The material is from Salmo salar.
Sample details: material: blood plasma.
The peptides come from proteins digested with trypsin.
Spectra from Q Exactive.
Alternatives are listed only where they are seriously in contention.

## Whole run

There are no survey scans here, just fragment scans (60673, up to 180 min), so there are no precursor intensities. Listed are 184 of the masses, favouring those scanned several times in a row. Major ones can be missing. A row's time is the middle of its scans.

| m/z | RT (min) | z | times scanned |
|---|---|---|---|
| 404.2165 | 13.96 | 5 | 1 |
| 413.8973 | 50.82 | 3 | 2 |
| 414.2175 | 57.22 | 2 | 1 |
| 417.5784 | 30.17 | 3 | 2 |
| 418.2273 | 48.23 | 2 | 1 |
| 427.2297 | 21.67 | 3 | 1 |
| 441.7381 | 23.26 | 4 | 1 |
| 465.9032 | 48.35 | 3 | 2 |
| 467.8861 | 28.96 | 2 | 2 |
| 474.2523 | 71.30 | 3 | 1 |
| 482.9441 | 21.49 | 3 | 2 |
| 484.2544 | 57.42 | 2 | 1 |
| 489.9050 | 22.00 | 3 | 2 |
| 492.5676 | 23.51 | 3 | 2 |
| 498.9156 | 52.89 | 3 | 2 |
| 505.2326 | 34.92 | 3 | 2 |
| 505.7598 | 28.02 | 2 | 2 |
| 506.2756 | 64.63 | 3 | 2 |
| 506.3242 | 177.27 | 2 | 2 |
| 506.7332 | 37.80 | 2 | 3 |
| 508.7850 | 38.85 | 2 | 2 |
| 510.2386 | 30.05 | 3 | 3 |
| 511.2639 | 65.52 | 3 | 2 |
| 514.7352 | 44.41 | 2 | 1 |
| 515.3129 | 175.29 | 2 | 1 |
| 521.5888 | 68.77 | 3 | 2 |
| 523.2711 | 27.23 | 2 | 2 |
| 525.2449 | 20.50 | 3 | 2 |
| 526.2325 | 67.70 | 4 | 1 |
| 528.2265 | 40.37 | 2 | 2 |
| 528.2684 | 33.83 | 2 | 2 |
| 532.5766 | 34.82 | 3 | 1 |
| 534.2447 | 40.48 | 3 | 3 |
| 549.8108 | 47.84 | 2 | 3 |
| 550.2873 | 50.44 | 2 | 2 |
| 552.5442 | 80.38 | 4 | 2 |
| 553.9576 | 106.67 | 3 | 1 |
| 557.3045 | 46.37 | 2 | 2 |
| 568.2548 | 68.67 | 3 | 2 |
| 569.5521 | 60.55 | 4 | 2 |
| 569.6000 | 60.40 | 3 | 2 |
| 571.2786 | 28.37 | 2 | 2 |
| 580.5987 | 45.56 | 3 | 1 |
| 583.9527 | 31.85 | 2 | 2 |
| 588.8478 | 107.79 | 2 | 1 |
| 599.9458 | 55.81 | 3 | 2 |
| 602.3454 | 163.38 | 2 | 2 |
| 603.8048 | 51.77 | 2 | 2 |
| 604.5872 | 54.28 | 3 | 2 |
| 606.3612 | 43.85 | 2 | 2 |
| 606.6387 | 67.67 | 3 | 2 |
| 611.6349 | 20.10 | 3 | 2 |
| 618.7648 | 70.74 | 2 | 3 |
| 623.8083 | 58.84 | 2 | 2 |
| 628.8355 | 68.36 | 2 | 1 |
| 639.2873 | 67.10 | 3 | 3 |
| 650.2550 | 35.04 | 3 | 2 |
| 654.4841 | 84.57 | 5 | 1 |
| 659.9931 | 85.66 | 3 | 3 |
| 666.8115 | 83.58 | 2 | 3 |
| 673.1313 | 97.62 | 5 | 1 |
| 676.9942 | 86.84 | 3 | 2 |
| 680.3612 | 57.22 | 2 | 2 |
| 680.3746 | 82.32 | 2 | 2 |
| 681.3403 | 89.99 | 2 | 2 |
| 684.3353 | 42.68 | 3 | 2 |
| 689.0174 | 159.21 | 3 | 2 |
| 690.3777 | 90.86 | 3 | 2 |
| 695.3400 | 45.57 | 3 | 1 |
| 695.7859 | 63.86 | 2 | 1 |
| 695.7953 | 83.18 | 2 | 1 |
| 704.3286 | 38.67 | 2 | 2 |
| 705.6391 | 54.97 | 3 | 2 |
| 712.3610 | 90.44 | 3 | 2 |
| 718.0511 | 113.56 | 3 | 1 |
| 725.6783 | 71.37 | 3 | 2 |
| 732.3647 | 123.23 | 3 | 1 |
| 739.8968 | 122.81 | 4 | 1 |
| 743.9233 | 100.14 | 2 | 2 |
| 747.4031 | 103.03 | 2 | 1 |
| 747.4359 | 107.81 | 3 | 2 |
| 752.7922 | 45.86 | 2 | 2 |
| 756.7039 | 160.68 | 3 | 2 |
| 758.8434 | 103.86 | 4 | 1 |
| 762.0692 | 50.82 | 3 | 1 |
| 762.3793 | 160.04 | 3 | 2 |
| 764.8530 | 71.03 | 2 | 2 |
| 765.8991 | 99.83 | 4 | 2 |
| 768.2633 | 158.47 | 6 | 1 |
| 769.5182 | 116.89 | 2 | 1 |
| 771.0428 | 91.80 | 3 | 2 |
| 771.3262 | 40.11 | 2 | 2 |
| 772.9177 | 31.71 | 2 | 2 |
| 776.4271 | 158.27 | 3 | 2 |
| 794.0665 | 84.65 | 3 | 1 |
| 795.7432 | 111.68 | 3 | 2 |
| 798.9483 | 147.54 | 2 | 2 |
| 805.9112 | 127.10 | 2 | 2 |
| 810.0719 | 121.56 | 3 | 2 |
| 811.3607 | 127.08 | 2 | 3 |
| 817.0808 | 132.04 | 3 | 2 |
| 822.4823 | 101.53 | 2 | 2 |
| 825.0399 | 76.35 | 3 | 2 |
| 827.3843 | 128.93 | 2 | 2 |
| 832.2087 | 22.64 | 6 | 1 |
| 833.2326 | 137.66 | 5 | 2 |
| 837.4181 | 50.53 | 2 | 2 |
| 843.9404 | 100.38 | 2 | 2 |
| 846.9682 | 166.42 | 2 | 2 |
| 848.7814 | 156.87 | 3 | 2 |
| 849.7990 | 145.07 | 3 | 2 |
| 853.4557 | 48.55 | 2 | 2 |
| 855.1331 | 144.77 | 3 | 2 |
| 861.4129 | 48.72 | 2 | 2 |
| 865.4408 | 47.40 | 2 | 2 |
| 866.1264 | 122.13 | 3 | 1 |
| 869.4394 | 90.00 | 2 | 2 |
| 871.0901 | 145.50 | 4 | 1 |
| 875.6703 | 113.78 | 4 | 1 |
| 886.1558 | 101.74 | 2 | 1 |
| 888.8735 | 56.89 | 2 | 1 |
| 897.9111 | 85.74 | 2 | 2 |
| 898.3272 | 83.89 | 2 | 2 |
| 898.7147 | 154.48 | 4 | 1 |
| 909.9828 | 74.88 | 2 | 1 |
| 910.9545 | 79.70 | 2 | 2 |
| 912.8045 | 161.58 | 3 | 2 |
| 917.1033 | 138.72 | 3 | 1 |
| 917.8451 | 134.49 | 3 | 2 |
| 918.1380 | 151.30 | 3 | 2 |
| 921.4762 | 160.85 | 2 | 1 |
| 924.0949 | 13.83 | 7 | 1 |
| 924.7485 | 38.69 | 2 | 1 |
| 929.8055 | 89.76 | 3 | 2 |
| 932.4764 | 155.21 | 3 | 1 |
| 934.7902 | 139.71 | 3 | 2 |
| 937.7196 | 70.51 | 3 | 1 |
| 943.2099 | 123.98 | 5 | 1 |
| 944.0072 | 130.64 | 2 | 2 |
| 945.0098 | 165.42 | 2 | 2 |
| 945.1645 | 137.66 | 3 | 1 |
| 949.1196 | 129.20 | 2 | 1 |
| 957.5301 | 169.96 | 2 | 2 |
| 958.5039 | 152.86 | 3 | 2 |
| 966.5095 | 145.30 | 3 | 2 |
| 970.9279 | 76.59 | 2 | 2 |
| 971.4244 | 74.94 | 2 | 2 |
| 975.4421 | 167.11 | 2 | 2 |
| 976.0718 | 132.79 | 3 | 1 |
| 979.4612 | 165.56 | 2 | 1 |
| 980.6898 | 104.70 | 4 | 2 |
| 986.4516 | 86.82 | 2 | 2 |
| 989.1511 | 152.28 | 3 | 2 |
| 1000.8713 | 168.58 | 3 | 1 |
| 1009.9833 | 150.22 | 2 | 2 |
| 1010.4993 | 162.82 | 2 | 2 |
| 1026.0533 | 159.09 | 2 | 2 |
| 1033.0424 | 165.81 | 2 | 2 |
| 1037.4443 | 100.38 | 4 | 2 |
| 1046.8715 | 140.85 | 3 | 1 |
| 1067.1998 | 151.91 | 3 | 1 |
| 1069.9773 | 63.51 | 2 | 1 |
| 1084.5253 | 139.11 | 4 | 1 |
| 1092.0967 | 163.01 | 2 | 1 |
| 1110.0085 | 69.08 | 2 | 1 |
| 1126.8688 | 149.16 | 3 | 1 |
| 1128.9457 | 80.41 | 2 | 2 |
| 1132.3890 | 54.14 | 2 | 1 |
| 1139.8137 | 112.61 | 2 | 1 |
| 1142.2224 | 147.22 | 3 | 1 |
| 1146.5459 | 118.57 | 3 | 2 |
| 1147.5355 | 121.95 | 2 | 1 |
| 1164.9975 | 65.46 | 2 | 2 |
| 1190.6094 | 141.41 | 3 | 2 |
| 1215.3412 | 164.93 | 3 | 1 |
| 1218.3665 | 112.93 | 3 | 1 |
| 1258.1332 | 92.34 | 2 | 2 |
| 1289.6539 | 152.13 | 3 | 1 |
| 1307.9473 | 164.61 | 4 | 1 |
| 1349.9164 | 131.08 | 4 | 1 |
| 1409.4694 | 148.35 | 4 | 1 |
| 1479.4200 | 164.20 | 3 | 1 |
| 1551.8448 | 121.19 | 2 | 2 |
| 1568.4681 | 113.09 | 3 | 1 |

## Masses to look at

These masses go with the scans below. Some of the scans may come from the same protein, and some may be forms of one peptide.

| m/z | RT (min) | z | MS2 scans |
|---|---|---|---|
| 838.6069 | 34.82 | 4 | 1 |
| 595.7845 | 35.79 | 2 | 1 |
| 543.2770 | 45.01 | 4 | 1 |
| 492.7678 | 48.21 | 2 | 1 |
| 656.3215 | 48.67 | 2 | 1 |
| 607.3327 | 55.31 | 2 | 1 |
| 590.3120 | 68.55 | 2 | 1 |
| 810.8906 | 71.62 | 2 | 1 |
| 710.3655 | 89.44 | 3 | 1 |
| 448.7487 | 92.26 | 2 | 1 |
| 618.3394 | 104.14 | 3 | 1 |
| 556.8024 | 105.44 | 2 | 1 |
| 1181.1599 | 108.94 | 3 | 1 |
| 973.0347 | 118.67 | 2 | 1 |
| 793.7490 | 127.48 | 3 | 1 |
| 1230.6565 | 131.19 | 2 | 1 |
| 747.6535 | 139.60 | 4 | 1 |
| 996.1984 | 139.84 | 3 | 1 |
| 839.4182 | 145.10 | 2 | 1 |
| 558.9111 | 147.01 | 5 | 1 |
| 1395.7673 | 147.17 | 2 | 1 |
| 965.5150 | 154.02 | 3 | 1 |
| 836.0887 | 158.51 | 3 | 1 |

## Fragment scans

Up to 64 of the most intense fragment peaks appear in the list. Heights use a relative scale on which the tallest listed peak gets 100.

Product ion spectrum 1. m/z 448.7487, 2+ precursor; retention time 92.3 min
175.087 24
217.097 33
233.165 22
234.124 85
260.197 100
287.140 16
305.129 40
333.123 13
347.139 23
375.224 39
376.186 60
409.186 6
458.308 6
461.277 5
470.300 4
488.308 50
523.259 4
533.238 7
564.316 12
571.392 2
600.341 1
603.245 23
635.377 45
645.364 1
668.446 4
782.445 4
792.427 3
Assignment: NFFLDLK (99%)
From: Complement C3 isoform X1 (LOC106564830, A0A1S3L7F1)
Peak annotations:
- y2, 260.197
- y3, 375.224
- y4, 488.308
- y5, 635.377
- y6, 782.445
- b3, 409.186
- y4-H2O, 470.300
- a2, 234.124
- internal FLD, 376.186
- internal FFLD, 523.259

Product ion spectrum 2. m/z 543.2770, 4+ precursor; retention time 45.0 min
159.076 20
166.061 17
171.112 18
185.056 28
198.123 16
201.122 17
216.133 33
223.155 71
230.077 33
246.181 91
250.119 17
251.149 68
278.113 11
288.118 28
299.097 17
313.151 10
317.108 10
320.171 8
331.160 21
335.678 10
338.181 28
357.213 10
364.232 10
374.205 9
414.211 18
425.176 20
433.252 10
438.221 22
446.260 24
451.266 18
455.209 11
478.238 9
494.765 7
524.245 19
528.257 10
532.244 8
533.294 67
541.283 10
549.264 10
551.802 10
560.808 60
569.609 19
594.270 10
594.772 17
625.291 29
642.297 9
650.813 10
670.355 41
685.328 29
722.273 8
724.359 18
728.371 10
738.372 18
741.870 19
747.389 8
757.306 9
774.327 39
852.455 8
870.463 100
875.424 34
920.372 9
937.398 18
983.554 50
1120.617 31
Assignment: SKDNSQNYIHISIHSAEVK (99%)
From: Complement C3 isoform X1 (LOC106564830, A0A1S3L7F1)
Peak annotations:
- y2, 246.181
- y4, 446.260
- y5, 533.294
- y6, 670.355
- y6++, 335.678
- y8, 870.463
- y9, 983.554
- y10, 1120.617
- y10++, 560.808
- y10+++, 374.205
- b2, 216.133
- b3, 331.160
- b5, 532.244
- b7, 774.327
- b8, 937.398
- b10++, 594.270
- b11++, 650.813
- y3-H2O, 357.213
- y8-H2O, 852.455
- y10-H2O++, 551.802
- y13-NH3++, 747.389
- b2-H2O, 198.123
- b3-H2O, 313.151
- b6-H2O, 642.297
- b7-NH3, 757.306
- b8-NH3, 920.372
- b12-H2O++, 685.328
- b13-H2O++, 741.870
- internal SA, 159.076
- internal IS, 201.122
- internal IH-CO, 223.155
- internal DN, 230.077
- internal NY-CO, 250.119
- internal IH, 251.149
- internal NY, 278.113
- internal SAE, 288.118
- internal DNS-H2O, 299.097
- internal DNS, 317.108
- internal HIS-H2O, 320.171
- internal HIS, 338.181
- internal IHI, 364.232
- internal YIH, 414.211
- internal HSAE, 425.176
- internal IHIS, 451.266
- internal NYIH, 528.257

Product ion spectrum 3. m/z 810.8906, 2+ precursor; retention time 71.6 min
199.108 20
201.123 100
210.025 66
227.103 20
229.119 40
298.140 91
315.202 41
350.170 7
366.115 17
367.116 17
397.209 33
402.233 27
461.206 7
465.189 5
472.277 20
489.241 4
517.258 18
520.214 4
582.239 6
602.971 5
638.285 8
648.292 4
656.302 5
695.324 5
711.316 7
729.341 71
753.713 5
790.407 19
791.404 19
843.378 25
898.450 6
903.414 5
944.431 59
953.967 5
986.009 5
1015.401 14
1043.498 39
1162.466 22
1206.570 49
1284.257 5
Assignment: DISVYVTNPDDSPAK (99%)
From: Complement C3 isoform X1 (LOC106564830, A0A1S3L7F1)
Peak annotations:
- y3, 315.202
- y4, 402.233
- y5, 517.258
- y7, 729.341
- y8, 843.378
- y9, 944.431
- y10, 1043.498
- y11, 1206.570
- b2, 229.119
- b3-H2O, 298.140
- b4-H2O, 397.209
- a2, 201.123
- internal SVY, 350.170

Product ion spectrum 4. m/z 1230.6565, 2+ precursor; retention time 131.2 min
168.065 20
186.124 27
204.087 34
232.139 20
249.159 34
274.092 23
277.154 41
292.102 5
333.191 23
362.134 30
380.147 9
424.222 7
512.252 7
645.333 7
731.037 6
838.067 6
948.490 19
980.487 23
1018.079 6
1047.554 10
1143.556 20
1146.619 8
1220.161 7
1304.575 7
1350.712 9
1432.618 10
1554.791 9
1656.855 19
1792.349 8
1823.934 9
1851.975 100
Assignment: YLFGKPVTGFGFVVFGVIQGDGR (90%)
From: Complement C3 isoform X1 (LOC106564830, A0A1S3L7F1)
Peak annotations:
- y2, 232.139
- y6, 645.333
- y9, 948.490
- y10, 1047.554
- y11, 1146.619
- y13, 1350.712
- y15, 1554.791
- y18, 1851.975
- b2, 277.154
- b3, 424.222
- a2, 249.159
- internal GK, 186.124
- internal FGK, 333.191

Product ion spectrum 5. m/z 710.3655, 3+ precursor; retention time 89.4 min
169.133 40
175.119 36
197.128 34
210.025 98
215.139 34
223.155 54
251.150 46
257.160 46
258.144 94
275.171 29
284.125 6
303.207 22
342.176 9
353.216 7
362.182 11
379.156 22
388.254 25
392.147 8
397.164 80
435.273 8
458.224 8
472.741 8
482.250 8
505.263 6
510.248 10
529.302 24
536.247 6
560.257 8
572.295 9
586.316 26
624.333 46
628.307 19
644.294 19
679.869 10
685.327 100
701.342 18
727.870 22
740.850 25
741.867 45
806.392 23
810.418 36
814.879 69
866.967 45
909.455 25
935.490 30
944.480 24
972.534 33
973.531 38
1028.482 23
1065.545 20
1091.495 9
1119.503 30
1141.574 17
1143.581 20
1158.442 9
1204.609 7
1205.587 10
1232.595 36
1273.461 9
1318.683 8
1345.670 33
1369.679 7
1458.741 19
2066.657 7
Assignment: MQHIEETFRDINNLLQK (90%)
From: Complement C3 isoform X1 (LOC106564830, A0A1S3L7F1)
Peak annotations:
- y2, 275.171
- y3, 388.254
- y13++, 810.418
- y14++, 866.967
- y15++, 935.490
- b3, 397.164
- b4, 510.248
- b10++, 644.294
- b13++, 814.879
- y2-H2O, 257.160
- y2-NH3, 258.144
- b3-H2O, 379.156
- a4, 482.250
- internal INN, 342.176

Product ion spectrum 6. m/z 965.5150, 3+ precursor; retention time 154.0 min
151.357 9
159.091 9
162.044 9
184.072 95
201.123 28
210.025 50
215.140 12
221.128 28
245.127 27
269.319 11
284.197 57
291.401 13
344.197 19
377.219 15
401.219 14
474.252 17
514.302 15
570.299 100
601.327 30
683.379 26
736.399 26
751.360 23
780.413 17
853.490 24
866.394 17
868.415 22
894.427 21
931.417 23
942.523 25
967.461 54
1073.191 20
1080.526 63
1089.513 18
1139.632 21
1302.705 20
Assignment: DINNLLQKSLYISVNVLTDTGSEMVK (90%)
From: Complement C3 isoform X1 (LOC106564830, A0A1S3L7F1)
Peak annotations:
- y3, 377.219
- y7, 751.360
- y8, 866.394
- y10, 1080.526
- b5, 570.299
- b6, 683.379
- b10, 1139.632
- b11, 1302.705
- y4-NH3++, 245.127
- a2, 201.123

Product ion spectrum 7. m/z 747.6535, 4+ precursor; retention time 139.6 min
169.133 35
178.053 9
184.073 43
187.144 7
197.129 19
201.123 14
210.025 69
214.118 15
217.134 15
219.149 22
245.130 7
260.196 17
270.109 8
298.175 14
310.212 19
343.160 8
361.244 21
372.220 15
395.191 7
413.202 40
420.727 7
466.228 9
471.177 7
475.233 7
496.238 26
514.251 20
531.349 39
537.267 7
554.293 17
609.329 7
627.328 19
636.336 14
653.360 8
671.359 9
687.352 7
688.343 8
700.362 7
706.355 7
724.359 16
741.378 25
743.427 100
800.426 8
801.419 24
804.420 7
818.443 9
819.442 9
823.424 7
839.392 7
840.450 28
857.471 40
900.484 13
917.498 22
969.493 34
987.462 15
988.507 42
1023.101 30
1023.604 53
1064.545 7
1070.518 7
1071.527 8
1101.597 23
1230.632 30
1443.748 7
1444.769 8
Assignment: VFSLNSGLVPVTDTINVEIMNPDGITLK with an M+1 precursor (90%)
From: Complement C3 isoform X1 (LOC106564830, A0A1S3L7F1)
Peak annotations:
- y2, 260.196
- y3, 361.244
- y5, 531.349
- y7, 743.427
- y7++, 372.220
- y8, 857.471
- y9, 988.507
- y10, 1101.597
- y11, 1230.632
- y13, 1443.748
- b8, 818.443
- b9, 917.498
- y8-NH3, 840.450
- y8-NH3++, 420.727
- b7-H2O, 687.352
- b8-H2O, 800.426
- b8-NH3, 801.419
- b9-NH3, 900.484
- a2, 219.149
- internal PDG, 270.109
- internal PVT, 298.175
- internal LVP, 310.212
- internal NVE, 343.160
- internal PVTD, 413.202
- internal PVTDT, 514.251
- b8 iso1, 819.442

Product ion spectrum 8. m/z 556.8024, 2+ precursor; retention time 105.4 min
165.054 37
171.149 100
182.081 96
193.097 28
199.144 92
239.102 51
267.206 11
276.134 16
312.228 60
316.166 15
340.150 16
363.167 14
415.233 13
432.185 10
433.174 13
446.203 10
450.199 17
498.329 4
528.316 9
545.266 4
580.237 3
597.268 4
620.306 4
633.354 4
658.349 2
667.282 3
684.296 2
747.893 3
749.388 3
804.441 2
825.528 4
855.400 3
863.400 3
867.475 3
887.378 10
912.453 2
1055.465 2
Assignment: VVLVSFQTGY (99%)
From: Complement C3 isoform X1 (LOC106564830, A0A1S3L7F1)
Peak annotations:
- y1, 182.081
- y2, 239.102
- y3, 340.150
- b2, 199.144
- b3, 312.228
- b5, 498.329
- y4-H2O, 450.199
- y5-H2O, 597.268
- y6-H2O, 684.296
- a2, 171.149
- internal FQ, 276.134
- internal SFQ, 363.167

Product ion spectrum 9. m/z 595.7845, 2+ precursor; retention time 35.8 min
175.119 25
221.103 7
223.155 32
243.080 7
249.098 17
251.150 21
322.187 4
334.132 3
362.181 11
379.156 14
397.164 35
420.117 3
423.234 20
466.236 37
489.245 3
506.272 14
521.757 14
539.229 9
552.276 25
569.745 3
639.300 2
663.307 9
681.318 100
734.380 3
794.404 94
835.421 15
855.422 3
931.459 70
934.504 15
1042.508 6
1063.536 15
Assignment: MQHIEETFR (99%)
From: Complement C3 isoform X1 (LOC106564830, A0A1S3L7F1)
Peak annotations:
- y1, 175.119
- y2, 322.187
- y3, 423.234
- y4, 552.276
- y5, 681.318
- y6, 794.404
- y7, 931.459
- y7++, 466.236
- b3, 397.164
- y5-H2O, 663.307
- b2-NH3, 243.080
- b3-H2O, 379.156
- internal HI-CO, 223.155
- internal HI, 251.150

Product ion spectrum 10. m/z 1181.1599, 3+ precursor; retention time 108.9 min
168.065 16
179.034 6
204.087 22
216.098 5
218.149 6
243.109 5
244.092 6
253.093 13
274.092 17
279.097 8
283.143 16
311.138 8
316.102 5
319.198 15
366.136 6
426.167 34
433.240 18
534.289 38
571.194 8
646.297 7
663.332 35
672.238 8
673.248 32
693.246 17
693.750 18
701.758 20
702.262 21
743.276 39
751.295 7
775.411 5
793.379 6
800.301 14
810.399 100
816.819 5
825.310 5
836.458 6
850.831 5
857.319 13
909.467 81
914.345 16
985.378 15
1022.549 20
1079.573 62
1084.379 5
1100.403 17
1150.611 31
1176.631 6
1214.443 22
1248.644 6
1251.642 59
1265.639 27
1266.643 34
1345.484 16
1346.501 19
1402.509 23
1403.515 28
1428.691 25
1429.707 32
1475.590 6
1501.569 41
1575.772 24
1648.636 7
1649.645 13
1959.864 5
Assignment: unidentified

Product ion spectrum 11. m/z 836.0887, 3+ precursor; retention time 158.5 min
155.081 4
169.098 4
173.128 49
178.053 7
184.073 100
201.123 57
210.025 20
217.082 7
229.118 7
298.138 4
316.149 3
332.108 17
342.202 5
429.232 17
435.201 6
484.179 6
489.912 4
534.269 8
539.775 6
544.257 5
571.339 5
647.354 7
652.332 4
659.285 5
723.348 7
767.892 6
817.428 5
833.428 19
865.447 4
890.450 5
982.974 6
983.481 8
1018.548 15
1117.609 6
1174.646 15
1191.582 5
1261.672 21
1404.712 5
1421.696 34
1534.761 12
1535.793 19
Assignment: SLIDISEDVLC[Carbamidomethyl]SGVK[Carbamidomethyl]WLVMER (75%) or something unlisted (25%)
From: Complement C3 isoform X1 (LOC106564830, A0A1S3L7F1), if the peptide is right
Peak annotations:
- y3, 435.201
- y4, 534.269
- y5, 647.354
- y6, 833.428
- y7, 1018.548
- y8, 1117.609
- y9, 1174.646
- y10, 1261.672
- y11, 1421.696
- y12, 1534.761
- y12++, 767.892
- y13++, 817.428
- y16++, 982.974
- b2, 201.123
- b4, 429.232
- a2, 173.128
- internal SE, 217.082
- internal ID, 229.118
- internal DIS-H2O, 298.138
- internal DIS, 316.149
- internal SED, 332.108
- internal LID, 342.202
- y16++ iso1, 983.481

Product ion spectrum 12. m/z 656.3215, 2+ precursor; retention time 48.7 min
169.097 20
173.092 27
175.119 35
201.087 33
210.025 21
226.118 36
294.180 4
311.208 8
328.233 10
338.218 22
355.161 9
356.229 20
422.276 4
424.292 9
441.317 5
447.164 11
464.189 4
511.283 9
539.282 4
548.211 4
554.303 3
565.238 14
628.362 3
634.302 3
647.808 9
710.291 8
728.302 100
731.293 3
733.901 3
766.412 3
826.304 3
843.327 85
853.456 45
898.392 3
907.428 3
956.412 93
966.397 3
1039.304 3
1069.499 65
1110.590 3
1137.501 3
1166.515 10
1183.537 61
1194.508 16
Assignment: KNILDYTC[Carbamidomethyl]ER (99%)
From: Complement C3 isoform X1 (LOC106564830, A0A1S3L7F1)
Peak annotations:
- y1, 175.119
- y3, 464.189
- y4, 565.238
- y5, 728.302
- y6, 843.327
- y7, 956.412
- y8, 1069.499
- y9, 1183.537
- b3, 356.229
- y3-NH3, 447.164
- y4-NH3, 548.211
- y5-H2O, 710.291
- y6-NH3, 826.304
- y9-NH3, 1166.515
- b2-NH3, 226.118
- b3-H2O, 338.218
- a3, 328.233
- prec-NH3++, 647.808

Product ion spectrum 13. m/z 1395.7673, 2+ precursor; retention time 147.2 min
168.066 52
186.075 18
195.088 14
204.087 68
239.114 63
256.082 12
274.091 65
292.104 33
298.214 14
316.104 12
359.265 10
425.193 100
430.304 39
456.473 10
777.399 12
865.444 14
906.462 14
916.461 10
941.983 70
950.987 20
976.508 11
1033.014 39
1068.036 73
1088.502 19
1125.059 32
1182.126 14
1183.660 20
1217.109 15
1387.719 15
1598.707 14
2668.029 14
Assignment: THWPVSENHLLTLEATAYALLALVK (90%)
From: Complement C3 isoform X1 (LOC106564830, A0A1S3L7F1)
Peak annotations:
- y3, 359.265
- y4, 430.304
- y22++, 1183.660
- b2, 239.114
- b3, 425.193
- b9, 1088.502
- b17++, 950.987
- b19++, 1068.036
- b16-H2O++, 906.462
- b17-H2O++, 941.983
- internal ALL, 298.214

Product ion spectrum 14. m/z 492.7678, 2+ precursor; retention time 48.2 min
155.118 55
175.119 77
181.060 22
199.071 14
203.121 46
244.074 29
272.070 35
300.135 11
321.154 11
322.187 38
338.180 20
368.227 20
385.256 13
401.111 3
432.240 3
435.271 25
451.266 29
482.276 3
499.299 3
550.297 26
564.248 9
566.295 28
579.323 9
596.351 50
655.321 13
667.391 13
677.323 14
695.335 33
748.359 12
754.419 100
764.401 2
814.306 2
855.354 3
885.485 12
Assignment: VMSAPNPLR (99%)
From: Complement C3 isoform X1 (LOC106564830, A0A1S3L7F1)
Peak annotations:
- y1, 175.119
- y3, 385.256
- y4, 499.299
- y5, 596.351
- y6, 667.391
- y7, 754.419
- y3-NH3, 368.227
- y4-NH3, 482.276
- y5-NH3, 579.323
- b3-H2O, 300.135
- a2, 203.121

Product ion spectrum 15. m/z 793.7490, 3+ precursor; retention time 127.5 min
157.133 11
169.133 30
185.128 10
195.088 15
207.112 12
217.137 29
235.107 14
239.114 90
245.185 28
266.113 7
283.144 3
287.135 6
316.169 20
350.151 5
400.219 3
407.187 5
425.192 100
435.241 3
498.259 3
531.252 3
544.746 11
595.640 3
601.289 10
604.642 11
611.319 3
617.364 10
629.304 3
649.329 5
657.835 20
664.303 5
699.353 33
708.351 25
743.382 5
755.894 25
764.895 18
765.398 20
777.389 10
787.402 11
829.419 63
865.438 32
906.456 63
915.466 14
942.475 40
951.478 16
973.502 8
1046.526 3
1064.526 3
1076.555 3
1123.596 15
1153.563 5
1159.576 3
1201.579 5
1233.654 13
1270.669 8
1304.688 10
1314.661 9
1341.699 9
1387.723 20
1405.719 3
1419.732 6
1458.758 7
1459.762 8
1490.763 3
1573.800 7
Assignment: THWPVSENHLLTLEATAYALL (99%)
From: Complement C3 isoform X1 (LOC106564830, A0A1S3L7F1)
Peak annotations:
- y2, 245.185
- b2, 239.114
- b3, 425.192
- b6, 708.351
- b9++, 544.746
- b10, 1201.579
- b10++, 601.289
- b11, 1314.661
- b11++, 657.835
- b13++, 764.895
- b14++, 829.419
- b16++, 915.466
- b3-H2O, 407.187
- b11-NH3++, 649.329
- b12-H2O++, 699.353
- b13-H2O++, 755.894
- b16-H2O++, 906.456
- b17-NH3++, 942.475
- internal AL-CO, 157.133
- internal AL, 185.128
- internal AY-CO, 207.112
- internal AY, 235.107
- internal PVSENH, 664.303
- b13++ iso1, 765.398

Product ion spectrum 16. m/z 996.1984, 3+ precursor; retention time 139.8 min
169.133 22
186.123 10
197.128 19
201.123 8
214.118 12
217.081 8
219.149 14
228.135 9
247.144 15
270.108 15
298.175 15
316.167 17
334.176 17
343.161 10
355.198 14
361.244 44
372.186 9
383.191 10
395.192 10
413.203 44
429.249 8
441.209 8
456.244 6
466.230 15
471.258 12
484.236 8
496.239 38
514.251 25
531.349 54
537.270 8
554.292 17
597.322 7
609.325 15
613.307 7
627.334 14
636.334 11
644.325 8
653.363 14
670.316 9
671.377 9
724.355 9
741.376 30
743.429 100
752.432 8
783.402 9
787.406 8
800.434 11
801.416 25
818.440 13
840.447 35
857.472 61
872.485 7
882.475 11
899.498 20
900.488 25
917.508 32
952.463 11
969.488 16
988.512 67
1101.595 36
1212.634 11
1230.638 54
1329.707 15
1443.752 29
Assignment: VFSLNSGLVPVTDTINVEIMNPDGITLK (90%)
From: Complement C3 isoform X1 (LOC106564830, A0A1S3L7F1)
Peak annotations:
- y3, 361.244
- y5, 531.349
- y7, 743.429
- y8, 857.472
- y9, 988.512
- y10, 1101.595
- y11, 1230.638
- y13, 1443.752
- b2, 247.144
- b3, 334.176
- b8, 818.440
- b9, 917.508
- b13, 1329.707
- y8-NH3, 840.447
- y11-H2O, 1212.634
- b3-H2O, 316.167
- b4-H2O, 429.249
- b8-H2O, 800.434
- b8-NH3, 801.416
- b9-H2O, 899.498
- b9-NH3, 900.488
- a2, 219.149
- internal VP-CO, 169.133
- internal NV-CO, 186.123
- internal VP, 197.128
- internal SL, 201.123
- internal NV, 214.118
- internal TD, 217.081
- internal LN, 228.135
- internal PDG, 270.108
- internal PVT, 298.175
- internal NVE, 343.161
- internal LNSG, 372.186
- internal PDGI, 383.191
- internal PVTD, 413.203
- internal INVE, 456.244
- internal PDGIT, 484.236
- internal PVTDT, 514.251
- internal PDGITL, 597.322
- internal PVTDTI, 627.334

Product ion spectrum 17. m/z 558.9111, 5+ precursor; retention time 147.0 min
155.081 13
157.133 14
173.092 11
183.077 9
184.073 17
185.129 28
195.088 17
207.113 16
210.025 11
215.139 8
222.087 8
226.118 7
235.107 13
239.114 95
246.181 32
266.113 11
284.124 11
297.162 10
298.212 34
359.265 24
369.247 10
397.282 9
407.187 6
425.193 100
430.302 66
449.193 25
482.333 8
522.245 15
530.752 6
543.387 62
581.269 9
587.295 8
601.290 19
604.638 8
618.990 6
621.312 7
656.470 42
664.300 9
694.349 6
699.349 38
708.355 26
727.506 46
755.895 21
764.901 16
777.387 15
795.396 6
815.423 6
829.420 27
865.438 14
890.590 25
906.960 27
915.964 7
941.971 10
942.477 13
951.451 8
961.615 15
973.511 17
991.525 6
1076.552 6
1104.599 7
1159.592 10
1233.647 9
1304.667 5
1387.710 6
The same neutral mass as scan 13, in a different charge state and at about the same time. Recurring here: that scan's b2, b3, y3 and y4.
Assignment: THWPVSENHLLTLEATAYALLALVK (99%)
From: Complement C3 isoform X1 (LOC106564830, A0A1S3L7F1)
Peak annotations:
- y2, 246.181
- y3, 359.265
- y4, 430.302
- y5, 543.387
- y6, 656.470
- y7, 727.506
- y9, 961.615
- b2, 239.114
- b3, 425.193
- b4, 522.245
- b5, 621.312
- b10++, 601.290
- b13++, 764.901
- b14++, 829.420
- b3-H2O, 407.187
- b12-H2O++, 699.349
- b13-H2O++, 755.895
- b17-H2O++, 941.971
- internal AT-H2O, 155.081
- internal AL-CO, 157.133
- internal AT, 173.092
- internal AL, 185.129
- internal AY-CO, 207.113
- internal LT, 215.139
- internal AY, 235.107
- internal ALL, 298.212
- internal ALLA, 369.247
- internal LALV, 397.282
- internal PVSENH, 664.300
- b17-H2O++ iso1, 942.477

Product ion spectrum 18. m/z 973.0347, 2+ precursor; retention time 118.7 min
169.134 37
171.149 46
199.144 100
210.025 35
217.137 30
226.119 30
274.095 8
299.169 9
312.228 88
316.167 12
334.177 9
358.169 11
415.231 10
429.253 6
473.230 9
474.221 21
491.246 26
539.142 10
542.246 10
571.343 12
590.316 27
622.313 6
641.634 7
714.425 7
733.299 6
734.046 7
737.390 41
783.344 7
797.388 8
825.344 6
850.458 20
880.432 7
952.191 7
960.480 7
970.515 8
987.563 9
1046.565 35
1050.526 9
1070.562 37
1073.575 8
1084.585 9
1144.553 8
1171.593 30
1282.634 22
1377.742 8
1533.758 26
Assignment: VVLVSFQTGYIFVQTDK with an M+1 precursor (99%)
From: Complement C3 isoform X1 (LOC106564830, A0A1S3L7F1)
Peak annotations:
- y4, 491.246
- y5, 590.316
- y6, 737.390
- y7, 850.458
- y9, 1070.562
- y10, 1171.593
- y13, 1533.758
- b2, 199.144
- b3, 312.228
- y4-H2O, 473.230
- y4-NH3, 474.221
- y11-NH3, 1282.634
- a2, 171.149
- internal VSF-H2O, 316.167
- internal VSF, 334.177

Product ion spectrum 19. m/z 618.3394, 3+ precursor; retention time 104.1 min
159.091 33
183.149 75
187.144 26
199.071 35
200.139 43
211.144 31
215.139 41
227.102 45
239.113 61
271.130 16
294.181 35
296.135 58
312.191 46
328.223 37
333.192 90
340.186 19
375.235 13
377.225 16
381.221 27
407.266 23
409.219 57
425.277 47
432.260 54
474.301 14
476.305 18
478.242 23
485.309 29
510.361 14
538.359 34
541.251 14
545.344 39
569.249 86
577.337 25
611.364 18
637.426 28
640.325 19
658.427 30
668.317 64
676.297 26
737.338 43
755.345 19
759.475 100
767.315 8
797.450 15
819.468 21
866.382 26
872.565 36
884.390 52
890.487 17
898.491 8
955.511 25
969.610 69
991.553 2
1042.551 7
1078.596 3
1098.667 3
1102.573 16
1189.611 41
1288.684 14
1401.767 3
Assignment: THGIC[Carbamidomethyl]VSEPLTLIVWK (99%)
From: Complement C3 isoform X1 (LOC106564830, A0A1S3L7F1)
Peak annotations:
- y2, 333.192
- y3, 432.260
- y4, 545.344
- y5, 658.427
- y6, 759.475
- y7, 872.565
- y8, 969.610
- y8++, 485.309
- b2, 239.113
- b3, 296.135
- b4, 409.219
- b5, 569.249
- b6, 668.317
- b7, 755.345
- b8, 884.390
- y8-H2O++, 476.305
- b7-H2O, 737.338
- b8-H2O, 866.382
- a4, 381.221
- a5, 541.251
- a6, 640.325
- internal PL-CO, 183.149
- internal LT-CO, 187.144
- internal PL, 211.144
- internal LT, 215.139
- internal EP, 227.102
- internal PLT-H2O, 294.181
- internal PLT, 312.191
- internal LTL, 328.223
- internal EPL, 340.186
- internal PLTL, 425.277
- internal PLTLI, 538.359
- internal PLTLIV, 637.426
- imm W, 159.091

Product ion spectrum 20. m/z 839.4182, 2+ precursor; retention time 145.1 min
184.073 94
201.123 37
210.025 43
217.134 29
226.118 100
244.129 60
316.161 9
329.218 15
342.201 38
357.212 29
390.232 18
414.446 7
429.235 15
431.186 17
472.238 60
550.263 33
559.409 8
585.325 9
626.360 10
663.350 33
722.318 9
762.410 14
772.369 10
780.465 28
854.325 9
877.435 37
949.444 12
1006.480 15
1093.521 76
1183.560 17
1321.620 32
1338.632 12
Assignment: [Carbamyl]-SLIDISEDVLC[Carbamidomethyl]SGVK (90%)
From: Complement C3 isoform X1 (LOC106564830, A0A1S3L7F1)
Peak annotations:
- y4, 390.232
- y5, 550.263
- y6, 663.350
- y7, 762.410
- y8, 877.435
- y9, 1006.480
- y10, 1093.521
- y12, 1321.620
- b2, 244.129
- b3, 357.212
- b4, 472.238
- b5, 585.325
- b2-H2O, 226.118
- a3, 329.218
- internal IS, 201.123
- internal LID, 342.201
- internal IDIS, 429.235

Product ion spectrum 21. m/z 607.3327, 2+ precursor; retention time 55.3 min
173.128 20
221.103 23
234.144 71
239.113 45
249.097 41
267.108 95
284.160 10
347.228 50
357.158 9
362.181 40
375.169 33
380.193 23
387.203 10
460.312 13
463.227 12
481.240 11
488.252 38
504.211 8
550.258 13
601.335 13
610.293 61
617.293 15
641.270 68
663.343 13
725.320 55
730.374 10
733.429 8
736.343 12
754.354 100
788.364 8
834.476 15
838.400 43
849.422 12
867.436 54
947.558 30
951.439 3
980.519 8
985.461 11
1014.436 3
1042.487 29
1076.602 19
Assignment: HEITC[Carbamidomethyl]LILSK (99%)
From: Complement C3 isoform X1 (LOC106564830, A0A1S3L7F1)
Peak annotations:
- y2, 234.144
- y3, 347.228
- y4, 460.312
- y6, 733.429
- y7, 834.476
- y8, 947.558
- y9, 1076.602
- b2, 267.108
- b3, 380.193
- b4, 481.240
- b5, 641.270
- b6, 754.354
- b7, 867.436
- b8, 980.519
- b2-H2O, 249.097
- b3-H2O, 362.181
- b4-H2O, 463.227
- b6-H2O, 736.343
- b7-H2O, 849.422
- a2, 239.113
- internal ITC[Carbamidomethyl]-H2O, 357.158
- internal ITC[Carbamidomethyl], 375.169
- internal C[Carbamidomethyl]LI, 387.203
- internal ITC[Carbamidomethyl]L, 488.252
- internal EITC[Carbamidomethyl], 504.211
Apparently also in the isolation window: ATGFLDSGYQR, 2+, precursor 607.79. Ions: y5 610.293, y6 725.320, y7 838.400, y9 1042.487

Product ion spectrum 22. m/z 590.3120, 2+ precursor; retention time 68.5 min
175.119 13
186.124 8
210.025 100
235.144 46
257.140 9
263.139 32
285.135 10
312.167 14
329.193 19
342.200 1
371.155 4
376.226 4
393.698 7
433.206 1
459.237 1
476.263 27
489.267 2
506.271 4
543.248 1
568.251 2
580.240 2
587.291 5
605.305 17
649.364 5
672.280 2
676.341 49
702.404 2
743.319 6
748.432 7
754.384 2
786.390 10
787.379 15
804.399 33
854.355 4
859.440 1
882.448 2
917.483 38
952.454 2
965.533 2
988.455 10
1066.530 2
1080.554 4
Assignment: VYLQAEFPGR (99%)
From: Complement C3 isoform X1 (LOC106564830, A0A1S3L7F1)
Peak annotations:
- y1, 175.119
- y3, 329.193
- y4, 476.263
- y5, 605.305
- y6, 676.341
- y7, 804.399
- y8, 917.483
- y9, 1080.554
- b2, 263.139
- b3, 376.226
- y3-NH3, 312.167
- y5-H2O, 587.291
- y7-H2O, 786.390
- y7-NH3, 787.379
- y7-H2O++, 393.698
- a2, 235.144

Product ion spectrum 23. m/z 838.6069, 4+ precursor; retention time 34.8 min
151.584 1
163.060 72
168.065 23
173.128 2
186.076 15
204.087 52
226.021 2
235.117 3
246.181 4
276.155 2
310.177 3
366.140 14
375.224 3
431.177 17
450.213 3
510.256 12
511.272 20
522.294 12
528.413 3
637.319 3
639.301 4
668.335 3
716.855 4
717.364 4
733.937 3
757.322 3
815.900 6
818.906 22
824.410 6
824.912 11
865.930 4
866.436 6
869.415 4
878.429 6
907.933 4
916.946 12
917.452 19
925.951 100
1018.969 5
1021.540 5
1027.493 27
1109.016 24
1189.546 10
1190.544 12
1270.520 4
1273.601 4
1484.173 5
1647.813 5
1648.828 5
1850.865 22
Assignment: NTPHKN[Glycan:HexNAc2Hex8]FTADFEVK with an M+1 precursor (90%)
From: Complement C3 isoform X1 (LOC106564830, A0A1S3L7F1)
Peak annotations:
- y2, 246.181
- y3, 375.224
- y4, 522.294
- y5, 637.319
- y11++, 668.335
- y12++, 716.855
- b4, 450.213
- b11, 1273.601
- oxonium HexNAc-2H2O, 168.065
- oxonium HexNAc-H2O, 186.076
- oxonium HexNAc, 204.087
- oxonium HexHexNAc, 366.140
- Y0++, 824.410
- Y1++, 925.951
- Y2++, 1027.493
- Y4++, 1189.546
- Y0, 1647.813
- Y1, 1850.865
- internal PH, 235.117
- Y0++ iso1, 824.912
- Y0 iso1, 1648.828

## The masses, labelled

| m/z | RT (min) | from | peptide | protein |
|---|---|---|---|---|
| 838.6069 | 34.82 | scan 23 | NTPHKN[Glycan:HexNAc2Hex8]FTADFEVK with an M+1 precursor | Complement C3 isoform X1 (A0A1S3L7F1) |
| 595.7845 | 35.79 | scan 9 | MQHIEETFR | Complement C3 isoform X1 (A0A1S3L7F1) |
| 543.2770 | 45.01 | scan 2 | SKDNSQNYIHISIHSAEVK | Complement C3 isoform X1 (A0A1S3L7F1) |
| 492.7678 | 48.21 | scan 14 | VMSAPNPLR | Complement C3 isoform X1 (A0A1S3L7F1) |
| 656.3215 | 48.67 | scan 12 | KNILDYTC[Carbamidomethyl]ER | Complement C3 isoform X1 (A0A1S3L7F1) |
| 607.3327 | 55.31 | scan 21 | HEITC[Carbamidomethyl]LILSK | Complement C3 isoform X1 (A0A1S3L7F1) |
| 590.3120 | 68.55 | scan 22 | VYLQAEFPGR | Complement C3 isoform X1 (A0A1S3L7F1) |
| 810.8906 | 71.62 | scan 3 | DISVYVTNPDDSPAK | Complement C3 isoform X1 (A0A1S3L7F1) |
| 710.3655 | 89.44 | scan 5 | MQHIEETFRDINNLLQK | Complement C3 isoform X1 (A0A1S3L7F1) |
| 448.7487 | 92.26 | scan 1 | NFFLDLK | Complement C3 isoform X1 (A0A1S3L7F1) |
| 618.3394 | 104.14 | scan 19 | THGIC[Carbamidomethyl]VSEPLTLIVWK | Complement C3 isoform X1 (A0A1S3L7F1) |
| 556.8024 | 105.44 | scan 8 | VVLVSFQTGY | Complement C3 isoform X1 (A0A1S3L7F1) |
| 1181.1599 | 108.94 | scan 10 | unlabelled | - |
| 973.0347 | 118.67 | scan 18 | VVLVSFQTGYIFVQTDK with an M+1 precursor | Complement C3 isoform X1 (A0A1S3L7F1) |
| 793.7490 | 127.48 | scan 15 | THWPVSENHLLTLEATAYALL | Complement C3 isoform X1 (A0A1S3L7F1) |
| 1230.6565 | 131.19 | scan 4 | YLFGKPVTGFGFVVFGVIQGDGR | Complement C3 isoform X1 (A0A1S3L7F1) |
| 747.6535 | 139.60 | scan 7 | VFSLNSGLVPVTDTINVEIMNPDGITLK with an M+1 precursor | Complement C3 isoform X1 (A0A1S3L7F1) |
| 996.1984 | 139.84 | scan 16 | VFSLNSGLVPVTDTINVEIMNPDGITLK | Complement C3 isoform X1 (A0A1S3L7F1) |
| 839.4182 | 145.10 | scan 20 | [Carbamyl]-SLIDISEDVLC[Carbamidomethyl]SGVK | Complement C3 isoform X1 (A0A1S3L7F1) |
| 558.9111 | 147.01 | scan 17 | THWPVSENHLLTLEATAYALLALVK | Complement C3 isoform X1 (A0A1S3L7F1) |
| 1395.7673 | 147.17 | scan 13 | THWPVSENHLLTLEATAYALLALVK | Complement C3 isoform X1 (A0A1S3L7F1) |
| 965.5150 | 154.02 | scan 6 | DINNLLQKSLYISVNVLTDTGSEMVK | Complement C3 isoform X1 (A0A1S3L7F1) |
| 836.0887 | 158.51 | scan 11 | SLIDISEDVLC[Carbamidomethyl]SGVK[Carbamidomethyl]WLVMER (uncertain) | Complement C3 isoform X1 (A0A1S3L7F1), if the peptide is right |

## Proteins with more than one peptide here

- Scans 1, 2, 3, 4, 5, 6, 7, 8, 9, 12, 13, 14, 15, 16, 17, 18, 19, 20, 21, 22 and 23: 19 peptides of Complement C3 isoform X1 (LOC106564830, A0A1S3L7F1). These scans cover residues 27-35, 108-117, 122-138, 151-178, 212-225, 258-280, 303-337, 368-382, 446-464, 486-495, 692-701, 805-827, 1081-1095 and 1207-1231 of its 1652 residues. Scan 11 may belong here too.